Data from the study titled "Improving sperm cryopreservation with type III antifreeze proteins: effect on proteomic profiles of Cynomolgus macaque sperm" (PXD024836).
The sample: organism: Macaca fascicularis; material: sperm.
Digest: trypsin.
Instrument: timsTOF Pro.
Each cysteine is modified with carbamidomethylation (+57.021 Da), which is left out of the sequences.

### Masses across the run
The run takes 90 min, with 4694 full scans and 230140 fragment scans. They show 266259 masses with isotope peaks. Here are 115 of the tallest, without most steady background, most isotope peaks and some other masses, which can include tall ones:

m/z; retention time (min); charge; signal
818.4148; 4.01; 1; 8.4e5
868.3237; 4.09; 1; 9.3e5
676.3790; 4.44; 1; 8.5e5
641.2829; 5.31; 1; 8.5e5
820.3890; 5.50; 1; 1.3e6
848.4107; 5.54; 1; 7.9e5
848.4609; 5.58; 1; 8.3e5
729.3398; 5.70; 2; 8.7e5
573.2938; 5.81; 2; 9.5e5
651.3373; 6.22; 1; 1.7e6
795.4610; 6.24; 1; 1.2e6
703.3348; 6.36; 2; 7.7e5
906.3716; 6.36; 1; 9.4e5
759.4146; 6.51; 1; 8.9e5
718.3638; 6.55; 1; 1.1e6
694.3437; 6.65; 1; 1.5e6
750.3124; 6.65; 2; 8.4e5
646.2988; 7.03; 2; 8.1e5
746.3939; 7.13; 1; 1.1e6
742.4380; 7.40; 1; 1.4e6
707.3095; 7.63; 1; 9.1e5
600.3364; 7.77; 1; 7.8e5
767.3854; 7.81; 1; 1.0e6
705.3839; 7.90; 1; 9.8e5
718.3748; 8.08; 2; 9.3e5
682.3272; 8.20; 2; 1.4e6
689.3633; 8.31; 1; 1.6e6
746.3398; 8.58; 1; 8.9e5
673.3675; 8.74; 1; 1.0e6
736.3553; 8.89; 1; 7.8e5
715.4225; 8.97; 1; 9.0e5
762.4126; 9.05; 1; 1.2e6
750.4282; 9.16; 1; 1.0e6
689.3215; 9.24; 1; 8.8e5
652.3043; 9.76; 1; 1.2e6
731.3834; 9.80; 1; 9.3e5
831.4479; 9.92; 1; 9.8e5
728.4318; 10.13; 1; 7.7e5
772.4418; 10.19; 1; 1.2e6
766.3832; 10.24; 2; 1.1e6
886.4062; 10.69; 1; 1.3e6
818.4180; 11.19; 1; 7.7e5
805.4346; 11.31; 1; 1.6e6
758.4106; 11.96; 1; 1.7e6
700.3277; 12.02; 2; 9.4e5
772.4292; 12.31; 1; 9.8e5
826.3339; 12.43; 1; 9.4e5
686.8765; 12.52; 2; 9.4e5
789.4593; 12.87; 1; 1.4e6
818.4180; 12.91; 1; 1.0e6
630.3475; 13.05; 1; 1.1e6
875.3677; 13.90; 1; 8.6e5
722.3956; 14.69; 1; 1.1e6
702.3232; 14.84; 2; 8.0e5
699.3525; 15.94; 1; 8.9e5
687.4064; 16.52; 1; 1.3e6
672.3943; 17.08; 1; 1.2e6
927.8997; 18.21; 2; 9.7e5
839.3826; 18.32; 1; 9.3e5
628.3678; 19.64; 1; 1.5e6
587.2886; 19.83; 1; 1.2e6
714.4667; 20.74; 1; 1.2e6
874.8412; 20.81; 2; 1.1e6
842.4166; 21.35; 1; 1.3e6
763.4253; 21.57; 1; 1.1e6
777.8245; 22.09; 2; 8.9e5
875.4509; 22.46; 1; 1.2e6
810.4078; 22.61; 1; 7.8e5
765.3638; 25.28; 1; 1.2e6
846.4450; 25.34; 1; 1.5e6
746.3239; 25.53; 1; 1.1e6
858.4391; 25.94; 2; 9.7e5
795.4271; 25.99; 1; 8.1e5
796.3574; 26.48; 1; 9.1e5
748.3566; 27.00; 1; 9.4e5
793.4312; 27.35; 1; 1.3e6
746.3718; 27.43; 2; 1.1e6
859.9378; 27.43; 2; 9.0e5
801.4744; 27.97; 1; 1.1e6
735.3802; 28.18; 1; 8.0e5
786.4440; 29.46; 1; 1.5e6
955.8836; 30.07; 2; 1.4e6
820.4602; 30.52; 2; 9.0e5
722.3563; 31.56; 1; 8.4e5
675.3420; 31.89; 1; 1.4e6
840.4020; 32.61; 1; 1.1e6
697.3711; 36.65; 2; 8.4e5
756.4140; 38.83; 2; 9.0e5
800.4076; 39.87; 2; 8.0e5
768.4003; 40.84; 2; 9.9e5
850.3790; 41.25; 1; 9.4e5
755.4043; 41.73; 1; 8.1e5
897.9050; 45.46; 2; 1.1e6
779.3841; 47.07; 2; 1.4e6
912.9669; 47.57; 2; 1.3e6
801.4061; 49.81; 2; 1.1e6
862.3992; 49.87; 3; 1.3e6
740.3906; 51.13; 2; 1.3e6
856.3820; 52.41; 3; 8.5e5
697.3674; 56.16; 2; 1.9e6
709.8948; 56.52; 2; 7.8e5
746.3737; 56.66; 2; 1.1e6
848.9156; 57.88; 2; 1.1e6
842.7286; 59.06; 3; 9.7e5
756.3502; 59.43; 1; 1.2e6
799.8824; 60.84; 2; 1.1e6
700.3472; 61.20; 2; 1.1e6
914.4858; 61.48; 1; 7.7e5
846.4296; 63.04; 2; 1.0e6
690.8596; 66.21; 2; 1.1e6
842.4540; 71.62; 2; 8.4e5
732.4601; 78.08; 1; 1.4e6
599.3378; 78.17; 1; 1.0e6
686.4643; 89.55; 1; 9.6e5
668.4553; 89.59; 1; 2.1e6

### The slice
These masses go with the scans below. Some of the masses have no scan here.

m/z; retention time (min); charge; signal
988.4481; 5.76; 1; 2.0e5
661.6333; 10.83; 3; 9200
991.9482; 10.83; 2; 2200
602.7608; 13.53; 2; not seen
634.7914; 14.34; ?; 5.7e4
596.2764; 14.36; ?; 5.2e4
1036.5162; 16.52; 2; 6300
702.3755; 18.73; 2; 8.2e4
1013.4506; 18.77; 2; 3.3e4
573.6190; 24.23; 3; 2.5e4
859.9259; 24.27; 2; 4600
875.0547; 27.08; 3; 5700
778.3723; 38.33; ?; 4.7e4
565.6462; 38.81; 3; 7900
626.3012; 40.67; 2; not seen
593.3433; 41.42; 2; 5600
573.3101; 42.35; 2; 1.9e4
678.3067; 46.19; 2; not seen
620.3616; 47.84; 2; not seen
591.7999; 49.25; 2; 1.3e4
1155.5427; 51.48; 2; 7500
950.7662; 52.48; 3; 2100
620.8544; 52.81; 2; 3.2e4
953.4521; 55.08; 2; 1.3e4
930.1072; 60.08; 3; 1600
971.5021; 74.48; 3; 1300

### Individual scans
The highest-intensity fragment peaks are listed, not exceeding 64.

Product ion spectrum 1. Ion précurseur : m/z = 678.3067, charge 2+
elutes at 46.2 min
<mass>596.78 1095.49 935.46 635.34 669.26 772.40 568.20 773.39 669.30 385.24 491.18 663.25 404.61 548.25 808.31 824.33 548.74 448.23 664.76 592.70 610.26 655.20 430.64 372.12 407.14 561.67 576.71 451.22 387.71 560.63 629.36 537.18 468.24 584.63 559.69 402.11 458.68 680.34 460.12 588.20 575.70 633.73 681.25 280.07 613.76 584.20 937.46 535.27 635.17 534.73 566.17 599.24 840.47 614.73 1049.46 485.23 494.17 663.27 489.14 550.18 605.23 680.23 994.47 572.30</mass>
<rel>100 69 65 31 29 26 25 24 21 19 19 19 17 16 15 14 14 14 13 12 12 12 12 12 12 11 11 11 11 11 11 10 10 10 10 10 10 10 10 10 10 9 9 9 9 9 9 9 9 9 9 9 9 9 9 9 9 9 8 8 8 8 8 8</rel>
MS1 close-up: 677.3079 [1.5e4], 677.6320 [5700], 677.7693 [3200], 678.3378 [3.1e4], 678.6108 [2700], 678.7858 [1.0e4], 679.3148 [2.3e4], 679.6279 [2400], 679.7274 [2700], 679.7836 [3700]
Proposed peptides:
#1 YPCYHSYLPR - 0.99
Matched peaks: 468.24 -> y7²⁺ | 548.25 -> y8²⁺ | 584.20 -> b4 | 596.78 -> y9²⁺ | 635.34 -> y5 | 669.30 -> p-H2O²⁺ | 772.40 -> y6 | 808.31 -> b6 | 935.46 -> y7 | 1095.49 -> y8

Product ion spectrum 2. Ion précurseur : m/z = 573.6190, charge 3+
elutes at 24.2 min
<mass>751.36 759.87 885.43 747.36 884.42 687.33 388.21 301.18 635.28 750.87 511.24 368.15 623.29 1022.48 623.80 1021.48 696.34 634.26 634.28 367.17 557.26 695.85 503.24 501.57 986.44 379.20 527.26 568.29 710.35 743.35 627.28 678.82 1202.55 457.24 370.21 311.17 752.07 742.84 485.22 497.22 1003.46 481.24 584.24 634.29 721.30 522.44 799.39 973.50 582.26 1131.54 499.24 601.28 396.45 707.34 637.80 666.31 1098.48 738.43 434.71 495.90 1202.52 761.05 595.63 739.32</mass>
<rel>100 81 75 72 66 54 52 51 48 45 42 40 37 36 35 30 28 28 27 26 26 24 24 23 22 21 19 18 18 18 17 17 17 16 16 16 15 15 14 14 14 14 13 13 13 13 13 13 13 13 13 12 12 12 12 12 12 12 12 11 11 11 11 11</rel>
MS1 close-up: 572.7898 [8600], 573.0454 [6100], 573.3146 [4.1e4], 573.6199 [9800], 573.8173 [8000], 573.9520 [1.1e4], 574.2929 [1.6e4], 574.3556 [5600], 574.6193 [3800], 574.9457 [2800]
Proposed peptides:
#1 SLQQQIHHIMDSPGK - 0.99
Matched peaks: 301.18 -> y3 | 311.17 -> b3-H2O | 370.21 -> y4-H2O | 388.21 -> y4 | 457.24 -> b4 | 485.22 -> y5-H2O | 503.24 -> y5 | 511.24 -> y9²⁺ | 623.29 -> y11-NH3²⁺ | 634.29 -> y6 | 666.31 -> b11²⁺ | 687.33 -> y12-NH3²⁺ | 695.85 -> y12²⁺ | 696.34 -> y12²⁺ isotope | 747.36 -> y7 | 750.87 -> y13-H2O²⁺ | 751.36 -> y13-NH3²⁺ | 759.87 -> y13²⁺ | 884.42 -> y8 | 1003.46 -> y9-H2O | 1021.48 -> y9 | 1022.48 -> y9 isotope

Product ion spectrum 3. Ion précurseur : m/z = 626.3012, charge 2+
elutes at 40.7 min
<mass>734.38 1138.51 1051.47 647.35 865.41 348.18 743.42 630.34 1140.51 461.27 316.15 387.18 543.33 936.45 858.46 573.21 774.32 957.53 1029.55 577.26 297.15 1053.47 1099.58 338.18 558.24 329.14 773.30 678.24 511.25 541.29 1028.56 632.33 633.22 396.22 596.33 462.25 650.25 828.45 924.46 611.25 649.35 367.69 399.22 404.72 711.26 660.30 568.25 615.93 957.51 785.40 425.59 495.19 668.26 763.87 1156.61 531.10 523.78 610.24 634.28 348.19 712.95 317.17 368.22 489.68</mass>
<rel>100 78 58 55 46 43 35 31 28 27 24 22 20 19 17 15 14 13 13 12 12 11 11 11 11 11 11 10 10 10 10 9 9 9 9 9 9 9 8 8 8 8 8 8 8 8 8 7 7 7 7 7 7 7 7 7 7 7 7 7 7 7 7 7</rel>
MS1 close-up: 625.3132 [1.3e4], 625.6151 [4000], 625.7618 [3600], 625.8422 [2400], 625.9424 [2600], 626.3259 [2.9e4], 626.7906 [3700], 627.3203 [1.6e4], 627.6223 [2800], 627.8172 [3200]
Proposed peptides:
#1 ISDAMSWLNSK - 0.99
Matched peaks: 316.15 -> b3 | 348.18 -> y3 | 367.69 -> y6²⁺ | 387.18 -> b4 | 461.27 -> y4 | 647.35 -> y5 | 734.38 -> y6 | 865.41 -> y7 | 936.45 -> y8 | 1051.47 -> y9 | 1138.51 -> y10

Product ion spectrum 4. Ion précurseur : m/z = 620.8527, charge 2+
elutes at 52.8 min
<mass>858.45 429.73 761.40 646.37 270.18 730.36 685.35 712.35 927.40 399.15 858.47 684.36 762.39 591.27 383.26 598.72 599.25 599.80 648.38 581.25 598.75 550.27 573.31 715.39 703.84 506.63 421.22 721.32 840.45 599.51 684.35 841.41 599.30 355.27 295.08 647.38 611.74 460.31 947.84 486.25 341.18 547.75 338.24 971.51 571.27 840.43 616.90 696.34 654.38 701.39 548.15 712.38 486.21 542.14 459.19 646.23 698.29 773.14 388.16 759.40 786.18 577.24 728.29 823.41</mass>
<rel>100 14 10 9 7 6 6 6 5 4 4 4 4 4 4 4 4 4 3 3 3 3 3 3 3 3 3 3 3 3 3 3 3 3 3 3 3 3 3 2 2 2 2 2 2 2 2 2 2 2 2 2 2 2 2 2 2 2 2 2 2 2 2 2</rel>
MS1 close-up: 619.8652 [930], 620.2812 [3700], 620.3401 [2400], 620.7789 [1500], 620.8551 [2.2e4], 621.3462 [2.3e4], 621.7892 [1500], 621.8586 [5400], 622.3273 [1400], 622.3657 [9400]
Proposed peptides:
#1 GVLIPN[Deamidated]GESLLK - 0.70
Matched peaks: 270.18 -> b3 | 355.27 -> y3-H2O | 383.26 -> b4 | 399.15 -> int PN[Deamidated]GE | 421.22 -> y8-NH3²⁺ | 429.73 -> y8²⁺ | 460.31 -> y4 | 646.37 -> y6 | 761.40 -> y7 | 840.45 -> y8-H2O | 841.41 -> y8-NH3 | 858.45 -> y8 | 971.51 -> y9

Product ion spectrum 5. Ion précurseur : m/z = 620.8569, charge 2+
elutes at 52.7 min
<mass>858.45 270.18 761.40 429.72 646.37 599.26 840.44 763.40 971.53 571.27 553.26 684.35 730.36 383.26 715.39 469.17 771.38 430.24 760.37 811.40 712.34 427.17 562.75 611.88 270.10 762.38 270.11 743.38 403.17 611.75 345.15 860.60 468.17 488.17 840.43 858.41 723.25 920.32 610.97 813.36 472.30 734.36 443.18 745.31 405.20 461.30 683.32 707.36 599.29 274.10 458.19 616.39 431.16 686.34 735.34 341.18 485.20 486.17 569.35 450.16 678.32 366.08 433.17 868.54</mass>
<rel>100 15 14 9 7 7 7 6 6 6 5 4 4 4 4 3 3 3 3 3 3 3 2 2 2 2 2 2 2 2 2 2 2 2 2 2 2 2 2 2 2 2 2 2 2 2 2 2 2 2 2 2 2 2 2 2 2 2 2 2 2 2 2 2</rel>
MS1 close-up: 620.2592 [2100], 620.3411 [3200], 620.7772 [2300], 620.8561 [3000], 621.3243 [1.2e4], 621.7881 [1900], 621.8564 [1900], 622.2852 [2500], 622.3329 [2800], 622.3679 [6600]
Proposed peptides:
#1 GVLIPN[Deamidated]GESLLK - 0.75
Matched peaks: 270.11 -> int PN[Deamidated]G | 270.18 -> b3 | 274.10 -> int GES | 383.26 -> b4 | 429.72 -> y8²⁺ | 599.26 -> int PN[Deamidated]GESL | 646.37 -> y6 | 743.38 -> y7-H2O | 761.40 -> y7 | 763.40 -> b8-H2O | 840.44 -> y8-H2O | 858.45 -> y8 | 971.53 -> y9

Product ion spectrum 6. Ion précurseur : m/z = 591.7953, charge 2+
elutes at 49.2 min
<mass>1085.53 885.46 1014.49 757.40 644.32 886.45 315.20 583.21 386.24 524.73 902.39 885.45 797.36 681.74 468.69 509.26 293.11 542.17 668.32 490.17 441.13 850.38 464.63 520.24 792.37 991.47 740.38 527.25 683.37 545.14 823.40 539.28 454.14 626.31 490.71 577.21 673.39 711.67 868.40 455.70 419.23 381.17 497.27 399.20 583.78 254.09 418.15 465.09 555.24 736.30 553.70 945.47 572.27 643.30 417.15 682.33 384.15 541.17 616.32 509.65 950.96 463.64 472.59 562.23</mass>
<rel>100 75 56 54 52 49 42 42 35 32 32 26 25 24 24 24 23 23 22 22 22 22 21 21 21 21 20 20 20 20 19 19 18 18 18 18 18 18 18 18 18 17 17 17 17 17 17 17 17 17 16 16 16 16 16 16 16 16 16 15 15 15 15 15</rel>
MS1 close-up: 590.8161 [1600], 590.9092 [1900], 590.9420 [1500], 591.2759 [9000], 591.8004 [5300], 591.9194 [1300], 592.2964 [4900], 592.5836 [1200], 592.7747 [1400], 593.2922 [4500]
Proposed peptides:
#1 PAEGALEEAPAK - 0.99
Matched peaks: 315.20 -> y3 | 386.24 -> y4 | 497.27 -> y5-H2O | 539.28 -> b6 | 626.31 -> y6-H2O | 644.32 -> y6 | 668.32 -> b7 | 740.38 -> y7-NH3 | 757.40 -> y7 | 797.36 -> b8 | 850.38 -> b9-H2O | 868.40 -> b9 | 885.46 -> y9 | 1014.49 -> y10 | 1085.53 -> y11

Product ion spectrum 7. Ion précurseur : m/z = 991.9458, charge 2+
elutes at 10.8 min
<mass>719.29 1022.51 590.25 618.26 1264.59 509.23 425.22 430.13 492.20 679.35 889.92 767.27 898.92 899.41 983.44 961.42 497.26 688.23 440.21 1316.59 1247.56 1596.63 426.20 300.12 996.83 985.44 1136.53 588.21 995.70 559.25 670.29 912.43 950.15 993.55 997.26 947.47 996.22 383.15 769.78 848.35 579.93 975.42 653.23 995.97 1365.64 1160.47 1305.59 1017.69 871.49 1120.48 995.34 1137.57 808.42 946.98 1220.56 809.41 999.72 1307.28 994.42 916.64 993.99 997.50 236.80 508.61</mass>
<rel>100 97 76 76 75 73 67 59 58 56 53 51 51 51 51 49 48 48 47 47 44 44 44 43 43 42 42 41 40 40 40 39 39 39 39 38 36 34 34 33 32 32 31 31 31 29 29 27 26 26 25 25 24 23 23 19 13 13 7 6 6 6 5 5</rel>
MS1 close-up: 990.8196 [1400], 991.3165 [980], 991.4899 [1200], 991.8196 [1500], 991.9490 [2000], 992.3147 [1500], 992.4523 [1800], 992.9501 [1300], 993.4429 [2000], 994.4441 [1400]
Proposed peptides:
#1 GEGTCITQNSQQCMLKK - 0.90
Matched peaks: 590.25 -> a6 | 618.26 -> b6 | 679.35 -> y5 | 719.29 -> b7 | 889.92 -> y15-H2O²⁺ | 898.92 -> y15²⁺ | 961.42 -> b9 | 983.44 -> p-NH3²⁺ | 1022.51 -> y8 | 1136.53 -> y9 | 1247.56 -> y10-NH3 | 1264.59 -> y10 | 1365.64 -> y11

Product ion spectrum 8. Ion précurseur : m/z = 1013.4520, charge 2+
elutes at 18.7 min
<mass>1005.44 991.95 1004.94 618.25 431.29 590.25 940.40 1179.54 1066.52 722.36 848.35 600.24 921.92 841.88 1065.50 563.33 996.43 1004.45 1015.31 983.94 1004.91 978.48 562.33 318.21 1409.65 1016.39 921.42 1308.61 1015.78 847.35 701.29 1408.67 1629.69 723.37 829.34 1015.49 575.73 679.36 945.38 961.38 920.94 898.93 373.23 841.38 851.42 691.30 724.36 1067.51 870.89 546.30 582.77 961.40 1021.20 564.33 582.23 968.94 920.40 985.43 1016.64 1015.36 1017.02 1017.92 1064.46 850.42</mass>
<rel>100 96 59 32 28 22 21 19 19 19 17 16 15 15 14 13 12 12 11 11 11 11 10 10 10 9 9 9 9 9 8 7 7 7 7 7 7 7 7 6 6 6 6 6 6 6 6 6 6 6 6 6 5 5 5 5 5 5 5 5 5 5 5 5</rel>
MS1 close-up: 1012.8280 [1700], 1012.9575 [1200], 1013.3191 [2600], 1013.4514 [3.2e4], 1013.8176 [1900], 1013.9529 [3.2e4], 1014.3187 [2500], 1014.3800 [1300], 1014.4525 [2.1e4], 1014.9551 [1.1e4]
Against scan 7, the neutral mass is about 43.01 Da heavier. Shared peaks include scan 7's b6 and b9. Shifted by that mass: scan 7's y5 to 722.36, y8 to 1065.50, y9 to 1179.54, y11 to 1408.67.
Proposed peptides:
#1 GEGTCITQNSQQCMLK[Carbamyl]K - 0.90
Matched peaks: 318.21 -> y2 | 431.29 -> y3 | 562.33 -> y4 | 590.25 -> a6 | 600.24 -> b6-H2O | 618.25 -> b6 | 701.29 -> b7-H2O | 722.36 -> y5 | 829.34 -> b8-H2O | 841.38 -> y13²⁺ | 847.35 -> b8 | 850.42 -> y6 | 920.40 -> y15²⁺ | 940.40 -> b16²⁺ | 961.40 -> b9 | 978.48 -> y7 | 1004.45 -> p-H2O²⁺ | 1004.94 -> p-NH3²⁺ | 1005.44 -> p-NH3²⁺ isotope | 1065.50 -> y8 | 1179.54 -> y9 | 1408.67 -> y11

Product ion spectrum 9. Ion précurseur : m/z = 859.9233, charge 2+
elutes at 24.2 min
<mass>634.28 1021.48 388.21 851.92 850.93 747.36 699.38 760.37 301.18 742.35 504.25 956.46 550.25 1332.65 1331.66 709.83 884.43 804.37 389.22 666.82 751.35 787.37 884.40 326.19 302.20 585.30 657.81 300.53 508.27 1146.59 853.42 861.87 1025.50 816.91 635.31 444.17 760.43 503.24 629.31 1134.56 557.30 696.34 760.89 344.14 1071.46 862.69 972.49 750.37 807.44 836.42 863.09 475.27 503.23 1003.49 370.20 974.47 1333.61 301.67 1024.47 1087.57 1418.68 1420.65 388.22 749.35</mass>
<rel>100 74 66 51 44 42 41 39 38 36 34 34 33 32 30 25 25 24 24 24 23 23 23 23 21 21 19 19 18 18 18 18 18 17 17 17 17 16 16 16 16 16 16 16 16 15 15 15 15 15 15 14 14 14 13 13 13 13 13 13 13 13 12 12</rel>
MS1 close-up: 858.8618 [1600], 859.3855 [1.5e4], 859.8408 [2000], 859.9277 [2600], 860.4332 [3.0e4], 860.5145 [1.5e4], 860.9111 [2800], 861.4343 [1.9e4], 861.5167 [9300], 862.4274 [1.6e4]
The same neutral mass as scan 2, at another charge and at about the same time. The peaks in common include that scan's y3, y5, y6, y7, y8 and y9.
Proposed peptides:
#1 SLQQQIHHIMDSPGK - 0.99
Matched peaks: 301.18 -> y3 | 370.20 -> y4-H2O | 388.22 -> y4 | 503.24 -> y5 | 557.30 -> a5 | 585.30 -> b5 | 634.28 -> y6 | 657.81 -> b11-NH3²⁺ | 709.83 -> b12²⁺ | 747.36 -> y7 | 749.35 -> b13-H2O²⁺ | 751.35 -> y13-NH3²⁺ | 850.93 -> p-H2O²⁺ | 884.43 -> y8 | 972.49 -> b8 | 1003.49 -> y9-H2O | 1021.48 -> y9 | 1134.56 -> y10 | 1331.66 -> b11 | 1418.68 -> b12

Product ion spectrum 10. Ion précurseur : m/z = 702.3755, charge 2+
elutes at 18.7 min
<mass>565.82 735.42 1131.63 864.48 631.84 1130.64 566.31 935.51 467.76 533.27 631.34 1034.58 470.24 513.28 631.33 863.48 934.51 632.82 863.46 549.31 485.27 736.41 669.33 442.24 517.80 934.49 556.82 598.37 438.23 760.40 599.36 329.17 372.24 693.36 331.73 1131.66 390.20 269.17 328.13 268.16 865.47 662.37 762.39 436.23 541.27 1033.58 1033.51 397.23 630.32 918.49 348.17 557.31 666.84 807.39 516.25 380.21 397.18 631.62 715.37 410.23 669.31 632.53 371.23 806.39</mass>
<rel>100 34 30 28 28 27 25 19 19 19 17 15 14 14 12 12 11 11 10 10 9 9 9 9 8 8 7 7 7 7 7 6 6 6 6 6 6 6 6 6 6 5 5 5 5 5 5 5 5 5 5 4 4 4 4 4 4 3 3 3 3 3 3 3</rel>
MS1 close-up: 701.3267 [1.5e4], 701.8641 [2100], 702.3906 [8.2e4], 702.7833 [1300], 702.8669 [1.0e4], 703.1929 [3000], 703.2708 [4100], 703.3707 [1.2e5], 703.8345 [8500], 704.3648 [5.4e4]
Proposed peptides:
#1 AAMPVAQHLNPVR - 0.99
Matched peaks: 268.16 -> int PVA | 371.23 -> y3 | 436.23 -> int VAQH | 442.24 -> a5 | 467.76 -> y8²⁺ | 470.24 -> b5 | 485.27 -> y4 | 513.28 -> a6 | 541.27 -> b6 | 557.31 -> y10-NH3²⁺ | 565.82 -> y10²⁺ | 598.37 -> y5 | 631.34 -> y11²⁺ | 666.84 -> y12²⁺ | 669.33 -> b7 | 693.36 -> p-H2O²⁺ | 735.42 -> y6 | 806.39 -> b8 | 863.48 -> y7 | 934.51 -> y8 | 1033.51 -> b10 | 1033.58 -> y9 | 1130.64 -> y10

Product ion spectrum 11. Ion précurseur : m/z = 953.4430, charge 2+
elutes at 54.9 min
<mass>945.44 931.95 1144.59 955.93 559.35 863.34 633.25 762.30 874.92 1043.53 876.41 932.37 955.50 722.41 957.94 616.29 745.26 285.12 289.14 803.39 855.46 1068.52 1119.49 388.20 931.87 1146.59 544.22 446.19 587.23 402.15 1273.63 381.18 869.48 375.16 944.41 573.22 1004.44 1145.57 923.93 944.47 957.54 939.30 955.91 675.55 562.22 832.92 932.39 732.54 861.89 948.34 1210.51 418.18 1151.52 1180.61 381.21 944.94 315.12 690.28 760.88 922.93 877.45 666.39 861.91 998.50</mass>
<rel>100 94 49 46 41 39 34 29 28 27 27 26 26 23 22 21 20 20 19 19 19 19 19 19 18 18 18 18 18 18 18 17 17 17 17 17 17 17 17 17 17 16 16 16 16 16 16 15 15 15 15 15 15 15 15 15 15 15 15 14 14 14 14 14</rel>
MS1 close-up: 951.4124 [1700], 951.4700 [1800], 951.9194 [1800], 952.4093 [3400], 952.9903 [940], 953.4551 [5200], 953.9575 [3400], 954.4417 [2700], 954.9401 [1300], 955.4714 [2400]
Proposed peptides:
#1 MK[Carbamyl]DSGAETSSFYSALLR - 0.25
#2 [Carbamyl]-MKDSGAETSSFYSALLR - 0.05
The fragments leave the site open.
Matched peaks, taking the likeliest candidate: 418.18 -> b3 | 544.22 -> b5-H2O | 559.35 -> y5 | 562.22 -> b5 | 633.25 -> b6 | 722.41 -> y6 | 762.30 -> b7 | 863.34 -> b8 | 869.48 -> y7 | 932.39 -> b9-H2O | 944.94 -> p-NH3²⁺ | 1043.53 -> y9 | 1144.59 -> y10 | 1273.63 -> y11

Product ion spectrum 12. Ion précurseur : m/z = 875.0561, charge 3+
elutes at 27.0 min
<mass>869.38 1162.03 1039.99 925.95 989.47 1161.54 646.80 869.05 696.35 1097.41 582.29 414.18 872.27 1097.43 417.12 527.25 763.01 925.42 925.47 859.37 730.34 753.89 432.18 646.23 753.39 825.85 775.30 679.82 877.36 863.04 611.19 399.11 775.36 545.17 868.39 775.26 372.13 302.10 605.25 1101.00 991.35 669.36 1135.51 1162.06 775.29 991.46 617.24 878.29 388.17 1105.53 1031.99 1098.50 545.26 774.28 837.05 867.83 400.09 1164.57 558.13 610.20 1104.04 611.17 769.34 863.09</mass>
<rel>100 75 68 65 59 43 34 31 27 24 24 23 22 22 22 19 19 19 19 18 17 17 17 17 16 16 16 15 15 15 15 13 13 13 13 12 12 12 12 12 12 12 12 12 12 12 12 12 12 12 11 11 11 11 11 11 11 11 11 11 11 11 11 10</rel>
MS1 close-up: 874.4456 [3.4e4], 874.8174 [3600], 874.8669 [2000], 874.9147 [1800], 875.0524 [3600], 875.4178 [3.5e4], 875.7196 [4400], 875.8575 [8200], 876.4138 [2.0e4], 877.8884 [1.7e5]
Proposed peptides:
#1 DGEDQTQDTELVETRPGGDGTFQK - 0.90
Matched peaks: 302.10 -> b3 | 399.11 -> b4-H2O | 417.12 -> b4 | 545.17 -> b5 | 582.29 -> y11²⁺ | 646.23 -> b6 | 646.80 -> y12²⁺ | 696.35 -> y13²⁺ | 774.28 -> b7 | 859.37 -> b15²⁺ | 869.05 -> p-H2O³⁺ | 869.38 -> p-NH3³⁺ | 872.27 -> b8-NH3 | 925.47 -> y17²⁺ | 989.47 -> y18²⁺ | 1039.99 -> y19²⁺ | 1104.04 -> y20²⁺ | 1161.54 -> y21²⁺ | 1162.03 -> y21²⁺ isotope

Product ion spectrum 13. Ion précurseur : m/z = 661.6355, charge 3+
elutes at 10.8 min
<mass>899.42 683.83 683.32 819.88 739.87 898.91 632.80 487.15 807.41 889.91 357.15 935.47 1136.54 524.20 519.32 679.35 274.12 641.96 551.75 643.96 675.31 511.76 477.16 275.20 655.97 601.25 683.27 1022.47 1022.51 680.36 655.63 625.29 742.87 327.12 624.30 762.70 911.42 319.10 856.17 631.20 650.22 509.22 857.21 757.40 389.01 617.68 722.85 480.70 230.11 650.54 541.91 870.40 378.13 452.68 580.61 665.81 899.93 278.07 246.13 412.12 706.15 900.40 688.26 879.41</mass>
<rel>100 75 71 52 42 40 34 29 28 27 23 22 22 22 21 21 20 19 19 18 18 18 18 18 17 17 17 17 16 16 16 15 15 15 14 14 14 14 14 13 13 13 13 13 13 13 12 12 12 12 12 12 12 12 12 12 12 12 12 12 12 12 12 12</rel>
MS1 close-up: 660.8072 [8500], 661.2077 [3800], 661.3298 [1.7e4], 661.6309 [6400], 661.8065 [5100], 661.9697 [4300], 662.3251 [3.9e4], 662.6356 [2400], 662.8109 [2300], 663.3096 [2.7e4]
The same neutral mass as scan 7, at another charge and at about the same time. Recurring here: scan 7's y5, y8, y9 and y15²⁺.
Proposed peptides:
#1 GEGTCITQNSQQCMLKK - 0.99
Matched peaks: 275.20 -> y2 | 319.10 -> int GTC | 327.12 -> b4-H2O | 487.15 -> b5-H2O | 511.76 -> y8²⁺ | 519.32 -> y4 | 632.80 -> y10²⁺ | 655.63 -> p-H2O³⁺ | 679.35 -> y5 | 683.32 -> y11²⁺ | 683.83 -> y11²⁺ isotope | 739.87 -> y12²⁺ | 807.41 -> y6 | 819.88 -> y13²⁺ | 870.40 -> y14²⁺ | 889.91 -> y15-H2O²⁺ | 898.91 -> y15²⁺ | 935.47 -> y7 | 1022.51 -> y8 | 1136.54 -> y9

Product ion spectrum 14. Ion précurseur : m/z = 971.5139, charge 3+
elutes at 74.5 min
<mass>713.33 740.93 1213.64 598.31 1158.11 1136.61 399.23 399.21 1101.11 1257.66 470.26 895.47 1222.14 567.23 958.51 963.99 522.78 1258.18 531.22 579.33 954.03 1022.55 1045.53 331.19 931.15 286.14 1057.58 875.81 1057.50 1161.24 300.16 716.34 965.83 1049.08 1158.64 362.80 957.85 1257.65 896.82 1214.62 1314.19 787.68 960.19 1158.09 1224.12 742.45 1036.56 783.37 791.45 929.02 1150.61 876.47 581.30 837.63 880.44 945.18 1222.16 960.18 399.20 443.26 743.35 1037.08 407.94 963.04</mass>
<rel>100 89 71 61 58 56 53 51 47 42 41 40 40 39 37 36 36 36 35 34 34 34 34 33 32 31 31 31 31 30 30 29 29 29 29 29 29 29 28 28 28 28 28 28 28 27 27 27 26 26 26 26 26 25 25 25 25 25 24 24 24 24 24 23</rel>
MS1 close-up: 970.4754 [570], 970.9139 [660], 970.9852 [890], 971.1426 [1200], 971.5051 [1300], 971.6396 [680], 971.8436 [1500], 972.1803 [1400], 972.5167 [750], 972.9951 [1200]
Proposed peptides:
#1 DLGLAQDSATSTK[Carbamyl]TPILLGSLAHQIYR - 0.35
Matched peaks: 286.14 -> b3 | 399.23 -> b4 | 470.26 -> b5 | 522.78 -> y9²⁺ | 579.33 -> y4 | 581.30 -> b6-NH3 | 598.31 -> b6 | 713.33 -> b7 | 740.93 -> y13²⁺ | 783.37 -> b8-NH3 | 791.45 -> y14²⁺ | 876.47 -> y24³⁺ | 895.47 -> y25³⁺ | 965.83 -> p-NH3³⁺ | 1158.11 -> y21²⁺ | 1213.64 -> y22-NH3²⁺ | 1222.16 -> y22²⁺ | 1257.66 -> y23²⁺ | 1314.19 -> y24²⁺

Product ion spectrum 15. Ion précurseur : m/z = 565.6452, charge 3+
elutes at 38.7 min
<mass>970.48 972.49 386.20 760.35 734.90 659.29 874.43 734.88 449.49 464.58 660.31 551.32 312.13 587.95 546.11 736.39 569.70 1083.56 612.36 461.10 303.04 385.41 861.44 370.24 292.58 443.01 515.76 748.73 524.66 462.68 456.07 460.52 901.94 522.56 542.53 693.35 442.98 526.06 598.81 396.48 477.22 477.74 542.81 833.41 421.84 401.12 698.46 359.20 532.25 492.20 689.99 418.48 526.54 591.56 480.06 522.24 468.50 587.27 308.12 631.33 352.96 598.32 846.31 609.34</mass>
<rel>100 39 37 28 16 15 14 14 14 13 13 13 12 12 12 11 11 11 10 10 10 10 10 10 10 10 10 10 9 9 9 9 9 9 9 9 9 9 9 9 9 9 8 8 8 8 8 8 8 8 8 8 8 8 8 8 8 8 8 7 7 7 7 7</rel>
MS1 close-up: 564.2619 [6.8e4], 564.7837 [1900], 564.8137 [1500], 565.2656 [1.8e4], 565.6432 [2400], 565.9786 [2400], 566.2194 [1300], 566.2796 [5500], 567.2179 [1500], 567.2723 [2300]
Proposed peptides:
#1 LISGIQLPLTHSSSNK - 0.90
Matched peaks: 312.13 -> int HSS | 386.20 -> int SGIQ | 522.24 -> y5 | 612.36 -> b6 | 659.29 -> y6 | 734.90 -> y14²⁺ | 760.35 -> y7 | 970.48 -> y9 | 1083.56 -> y10

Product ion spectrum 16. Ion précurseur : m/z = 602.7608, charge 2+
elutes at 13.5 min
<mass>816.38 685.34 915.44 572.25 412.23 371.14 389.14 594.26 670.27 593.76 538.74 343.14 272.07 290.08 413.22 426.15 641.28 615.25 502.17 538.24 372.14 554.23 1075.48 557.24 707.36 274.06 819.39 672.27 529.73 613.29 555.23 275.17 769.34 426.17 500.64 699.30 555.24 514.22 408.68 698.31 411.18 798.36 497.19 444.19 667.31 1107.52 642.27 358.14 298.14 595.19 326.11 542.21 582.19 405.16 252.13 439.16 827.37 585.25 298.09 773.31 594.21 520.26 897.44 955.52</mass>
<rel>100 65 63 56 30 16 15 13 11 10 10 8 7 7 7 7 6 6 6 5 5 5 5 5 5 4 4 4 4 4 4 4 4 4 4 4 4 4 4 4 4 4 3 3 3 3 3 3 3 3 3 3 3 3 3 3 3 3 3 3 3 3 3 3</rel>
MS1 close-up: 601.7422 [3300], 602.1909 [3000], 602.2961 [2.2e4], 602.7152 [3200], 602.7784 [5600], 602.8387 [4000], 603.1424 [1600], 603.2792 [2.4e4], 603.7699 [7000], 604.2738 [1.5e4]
Proposed peptides:
#1 ECVMLCHGAK - 0.99
Matched peaks: 272.07 -> b2-H2O | 275.17 -> y3 | 290.08 -> b2 | 298.09 -> int CH | 371.14 -> b3-H2O | 389.14 -> b3 | 405.16 -> int MLC | 411.18 -> int LCH | 412.23 -> y4 | 426.15 -> int CHGA | 502.17 -> b4-H2O | 529.73 -> y9-NH3²⁺ | 538.24 -> y9²⁺ | 542.21 -> int MLCH | 555.23 -> y5-NH3 | 572.25 -> y5 | 593.76 -> p-H2O²⁺ | 615.25 -> b5-H2O | 685.34 -> y6 | 816.38 -> y7 | 915.44 -> y8 | 1075.48 -> y9

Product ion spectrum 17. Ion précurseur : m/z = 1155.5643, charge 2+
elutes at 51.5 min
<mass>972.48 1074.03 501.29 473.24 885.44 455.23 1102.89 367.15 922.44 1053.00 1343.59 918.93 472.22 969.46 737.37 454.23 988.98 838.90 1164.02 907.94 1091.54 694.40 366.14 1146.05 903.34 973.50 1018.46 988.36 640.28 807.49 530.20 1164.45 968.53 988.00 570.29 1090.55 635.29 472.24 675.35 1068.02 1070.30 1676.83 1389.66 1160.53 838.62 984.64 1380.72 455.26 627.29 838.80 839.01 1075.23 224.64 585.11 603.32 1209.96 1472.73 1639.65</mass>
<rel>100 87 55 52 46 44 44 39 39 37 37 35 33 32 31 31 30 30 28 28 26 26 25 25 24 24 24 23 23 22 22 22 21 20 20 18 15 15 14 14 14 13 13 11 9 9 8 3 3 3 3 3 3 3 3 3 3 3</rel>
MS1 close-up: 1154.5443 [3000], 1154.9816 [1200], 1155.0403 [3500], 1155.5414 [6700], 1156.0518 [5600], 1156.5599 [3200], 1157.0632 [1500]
Proposed peptides:
#1 SPPTVLVICGPGNNGGDGLVCAR - 0.40
Matched peaks: 675.35 -> y6 | 694.40 -> b7 | 807.49 -> b8 | 1018.46 -> y10 | 1343.59 -> y14 | 1389.66 -> b14-NH3

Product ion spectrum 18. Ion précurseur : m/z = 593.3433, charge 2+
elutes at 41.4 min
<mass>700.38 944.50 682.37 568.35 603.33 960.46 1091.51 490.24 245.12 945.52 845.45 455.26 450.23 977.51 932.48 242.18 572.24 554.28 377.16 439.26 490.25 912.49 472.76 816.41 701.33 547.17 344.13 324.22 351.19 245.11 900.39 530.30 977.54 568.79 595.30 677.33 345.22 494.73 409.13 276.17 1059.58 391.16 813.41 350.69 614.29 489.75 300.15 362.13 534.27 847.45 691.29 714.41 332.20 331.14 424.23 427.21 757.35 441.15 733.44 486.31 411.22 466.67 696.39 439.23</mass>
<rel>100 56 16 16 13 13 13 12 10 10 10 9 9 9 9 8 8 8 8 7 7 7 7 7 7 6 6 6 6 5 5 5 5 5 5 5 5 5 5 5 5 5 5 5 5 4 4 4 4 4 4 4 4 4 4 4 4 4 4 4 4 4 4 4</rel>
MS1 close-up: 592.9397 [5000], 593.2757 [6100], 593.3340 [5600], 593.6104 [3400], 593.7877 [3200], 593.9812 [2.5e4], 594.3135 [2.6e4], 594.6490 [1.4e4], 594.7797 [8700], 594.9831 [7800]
Proposed peptides:
#1 KLPFPIIDDK - 0.99
Matched peaks: 242.18 -> b2 | 245.11 -> y2-NH3 | 324.22 -> int PII | 350.69 -> y6²⁺ | 377.16 -> y3 | 424.23 -> y7²⁺ | 455.26 -> int LPFP | 472.76 -> y8²⁺ | 486.31 -> b4 | 490.25 -> y4 | 568.35 -> int PFPII | 603.33 -> y5 | 682.37 -> y6-H2O | 700.38 -> y6 | 847.45 -> y7 | 944.50 -> y8

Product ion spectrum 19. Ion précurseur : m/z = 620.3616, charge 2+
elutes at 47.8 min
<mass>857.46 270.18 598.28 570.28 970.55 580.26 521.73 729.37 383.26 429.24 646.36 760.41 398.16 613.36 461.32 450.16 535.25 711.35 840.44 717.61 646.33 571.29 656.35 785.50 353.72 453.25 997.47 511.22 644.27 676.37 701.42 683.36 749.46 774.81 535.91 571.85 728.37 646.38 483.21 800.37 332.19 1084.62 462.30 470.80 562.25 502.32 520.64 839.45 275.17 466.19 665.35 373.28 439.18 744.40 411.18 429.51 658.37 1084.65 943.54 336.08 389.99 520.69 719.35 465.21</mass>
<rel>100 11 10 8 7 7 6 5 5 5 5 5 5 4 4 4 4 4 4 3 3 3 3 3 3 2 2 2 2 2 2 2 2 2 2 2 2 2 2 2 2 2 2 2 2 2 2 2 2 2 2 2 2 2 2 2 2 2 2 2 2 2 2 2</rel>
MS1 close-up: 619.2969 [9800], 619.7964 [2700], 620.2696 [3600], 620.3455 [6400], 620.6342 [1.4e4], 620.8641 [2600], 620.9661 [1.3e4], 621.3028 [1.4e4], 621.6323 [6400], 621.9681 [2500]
Proposed peptides:
#1 GVLIPNGESLLK - 0.90
Matched peaks: 270.18 -> b3 | 373.28 -> y3 | 383.26 -> b4 | 398.16 -> int PNGE | 429.24 -> y8²⁺ | 462.30 -> b5-H2O | 598.28 -> int PNGESL | 646.38 -> y6 | 760.41 -> y7 | 839.45 -> y8-H2O | 840.44 -> y8-NH3 | 857.46 -> y8 | 970.55 -> y9

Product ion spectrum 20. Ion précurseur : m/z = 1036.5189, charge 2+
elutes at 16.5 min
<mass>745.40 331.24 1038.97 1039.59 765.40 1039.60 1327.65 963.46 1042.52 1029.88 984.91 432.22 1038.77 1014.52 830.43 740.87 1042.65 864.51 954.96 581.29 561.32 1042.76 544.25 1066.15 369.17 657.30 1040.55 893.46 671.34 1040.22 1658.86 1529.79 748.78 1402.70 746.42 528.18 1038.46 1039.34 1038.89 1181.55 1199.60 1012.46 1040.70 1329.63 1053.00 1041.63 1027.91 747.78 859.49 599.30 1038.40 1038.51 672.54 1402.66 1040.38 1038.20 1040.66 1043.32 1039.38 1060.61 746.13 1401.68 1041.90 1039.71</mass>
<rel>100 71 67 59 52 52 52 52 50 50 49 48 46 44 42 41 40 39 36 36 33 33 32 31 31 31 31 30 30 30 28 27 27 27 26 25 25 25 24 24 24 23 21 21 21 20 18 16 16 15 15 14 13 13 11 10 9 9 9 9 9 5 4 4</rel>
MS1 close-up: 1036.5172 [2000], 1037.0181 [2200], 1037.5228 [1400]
Proposed peptides:
#1 ASQQQKPEDTTIPSTELAK - 0.75
Matched peaks: 331.24 -> y3 | 561.32 -> y5 | 599.30 -> int PSTELA | 657.30 -> int PEDTTI | 671.34 -> b6 | 745.40 -> y7 | 765.40 -> y14²⁺ | 893.46 -> y16²⁺ | 954.96 -> b18-NH3²⁺ | 963.46 -> b18²⁺ | 1012.46 -> b9 | 1060.61 -> y10 | 1327.65 -> b12 | 1401.68 -> y13 | 1529.79 -> y14

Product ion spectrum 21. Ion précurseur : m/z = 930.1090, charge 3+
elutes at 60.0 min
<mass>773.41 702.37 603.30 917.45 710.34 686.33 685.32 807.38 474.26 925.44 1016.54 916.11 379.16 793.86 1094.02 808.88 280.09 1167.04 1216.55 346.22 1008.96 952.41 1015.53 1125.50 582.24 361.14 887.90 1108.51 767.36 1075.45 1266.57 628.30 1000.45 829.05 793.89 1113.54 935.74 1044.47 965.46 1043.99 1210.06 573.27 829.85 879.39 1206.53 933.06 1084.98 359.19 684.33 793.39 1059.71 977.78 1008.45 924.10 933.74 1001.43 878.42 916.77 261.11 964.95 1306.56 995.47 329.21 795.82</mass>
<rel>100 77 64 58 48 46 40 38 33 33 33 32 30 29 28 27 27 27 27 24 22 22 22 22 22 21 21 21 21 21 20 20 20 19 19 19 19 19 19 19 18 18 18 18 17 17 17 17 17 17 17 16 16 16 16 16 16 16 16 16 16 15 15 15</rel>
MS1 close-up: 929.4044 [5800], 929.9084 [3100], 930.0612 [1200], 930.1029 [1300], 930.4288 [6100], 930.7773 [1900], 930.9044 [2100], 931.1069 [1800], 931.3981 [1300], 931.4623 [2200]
Proposed peptides: unknown

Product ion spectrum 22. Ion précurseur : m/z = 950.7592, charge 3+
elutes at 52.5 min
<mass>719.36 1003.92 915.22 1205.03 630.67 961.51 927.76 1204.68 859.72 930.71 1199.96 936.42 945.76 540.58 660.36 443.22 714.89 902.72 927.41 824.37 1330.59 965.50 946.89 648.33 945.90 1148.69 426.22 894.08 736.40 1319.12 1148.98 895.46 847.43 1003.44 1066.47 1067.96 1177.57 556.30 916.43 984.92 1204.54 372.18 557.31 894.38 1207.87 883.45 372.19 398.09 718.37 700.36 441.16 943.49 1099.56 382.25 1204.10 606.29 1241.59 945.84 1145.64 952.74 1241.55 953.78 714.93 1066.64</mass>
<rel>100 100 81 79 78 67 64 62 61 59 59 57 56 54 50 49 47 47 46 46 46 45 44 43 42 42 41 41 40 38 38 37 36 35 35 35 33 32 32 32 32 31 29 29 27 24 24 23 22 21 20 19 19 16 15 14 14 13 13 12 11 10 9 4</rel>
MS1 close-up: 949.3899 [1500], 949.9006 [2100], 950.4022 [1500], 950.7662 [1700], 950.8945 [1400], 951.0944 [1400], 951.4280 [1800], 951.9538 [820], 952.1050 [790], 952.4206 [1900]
Proposed peptides:
#1 ATAQALYQLSEDADNCITMHENGAVK - 0.90
Matched peaks: 372.19 -> b4 | 443.22 -> b5 | 556.30 -> b6 | 719.36 -> b7 | 847.43 -> b8 | 943.49 -> b9-NH3 | 945.90 -> y17²⁺ | 1066.47 -> y19²⁺ | 1099.56 -> y10 | 1204.54 -> y21²⁺ | 1205.03 -> y21²⁺ isotope | 1241.59 -> y11-H2O | 1330.59 -> y24-H2O²⁺

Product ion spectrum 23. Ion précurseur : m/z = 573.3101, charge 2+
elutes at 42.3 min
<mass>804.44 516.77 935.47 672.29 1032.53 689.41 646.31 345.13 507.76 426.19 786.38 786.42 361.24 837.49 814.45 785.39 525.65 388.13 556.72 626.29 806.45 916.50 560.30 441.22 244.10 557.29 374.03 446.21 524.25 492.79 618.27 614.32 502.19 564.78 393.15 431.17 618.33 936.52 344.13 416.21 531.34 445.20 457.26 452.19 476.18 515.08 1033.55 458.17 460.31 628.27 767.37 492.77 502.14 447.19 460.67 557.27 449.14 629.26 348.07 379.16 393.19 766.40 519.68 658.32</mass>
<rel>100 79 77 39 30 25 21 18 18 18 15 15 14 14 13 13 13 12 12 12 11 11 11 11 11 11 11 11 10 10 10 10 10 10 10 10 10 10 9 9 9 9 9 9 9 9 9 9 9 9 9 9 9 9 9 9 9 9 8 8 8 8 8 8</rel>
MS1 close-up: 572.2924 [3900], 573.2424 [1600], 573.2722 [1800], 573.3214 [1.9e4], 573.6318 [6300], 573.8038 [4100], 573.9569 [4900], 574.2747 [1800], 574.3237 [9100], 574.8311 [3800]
Proposed peptides:
#1 IPMDGTAVITK - 0.99
Matched peaks: 344.13 -> int PMD | 361.24 -> y3 | 460.31 -> y4 | 502.19 -> int PMDGT | 507.76 -> y10-H2O²⁺ | 516.77 -> y10²⁺ | 531.34 -> y5 | 689.41 -> y7 | 767.37 -> b8-H2O | 785.39 -> b8 | 786.42 -> y8-H2O | 804.44 -> y8 | 935.47 -> y9 | 1032.53 -> y10

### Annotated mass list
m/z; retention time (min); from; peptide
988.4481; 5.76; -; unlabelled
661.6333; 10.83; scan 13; GEGTCITQNSQQCMLKK
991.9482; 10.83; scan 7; GEGTCITQNSQQCMLKK
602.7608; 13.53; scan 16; ECVMLCHGAK
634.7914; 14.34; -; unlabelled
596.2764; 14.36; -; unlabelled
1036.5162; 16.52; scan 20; ASQQQKPEDTTIPSTELAK (uncertain)
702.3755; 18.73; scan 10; AAMPVAQHLNPVR
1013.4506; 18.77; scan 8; GEGTCITQNSQQCMLK[Carbamyl]K
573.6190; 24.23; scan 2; SLQQQIHHIMDSPGK
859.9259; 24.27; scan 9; SLQQQIHHIMDSPGK
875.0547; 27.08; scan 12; DGEDQTQDTELVETRPGGDGTFQK
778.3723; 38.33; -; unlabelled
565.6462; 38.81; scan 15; LISGIQLPLTHSSSNK
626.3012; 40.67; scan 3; ISDAMSWLNSK
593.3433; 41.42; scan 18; KLPFPIIDDK
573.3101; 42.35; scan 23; IPMDGTAVITK
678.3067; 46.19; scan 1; YPCYHSYLPR
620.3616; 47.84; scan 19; GVLIPNGESLLK
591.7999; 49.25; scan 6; PAEGALEEAPAK
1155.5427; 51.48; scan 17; SPPTVLVICGPGNNGGDGLVCAR (only a guess)
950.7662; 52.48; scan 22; ATAQALYQLSEDADNCITMHENGAVK
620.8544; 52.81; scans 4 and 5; GVLIPN[Deamidated]GESLLK (uncertain)
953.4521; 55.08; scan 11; MK[Carbamyl]DSGAETSSFYSALLR (only a guess)
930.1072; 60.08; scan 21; unlabelled
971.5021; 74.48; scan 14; DLGLAQDSATSTK[Carbamyl]TPILLGSLAHQIYR (only a guess)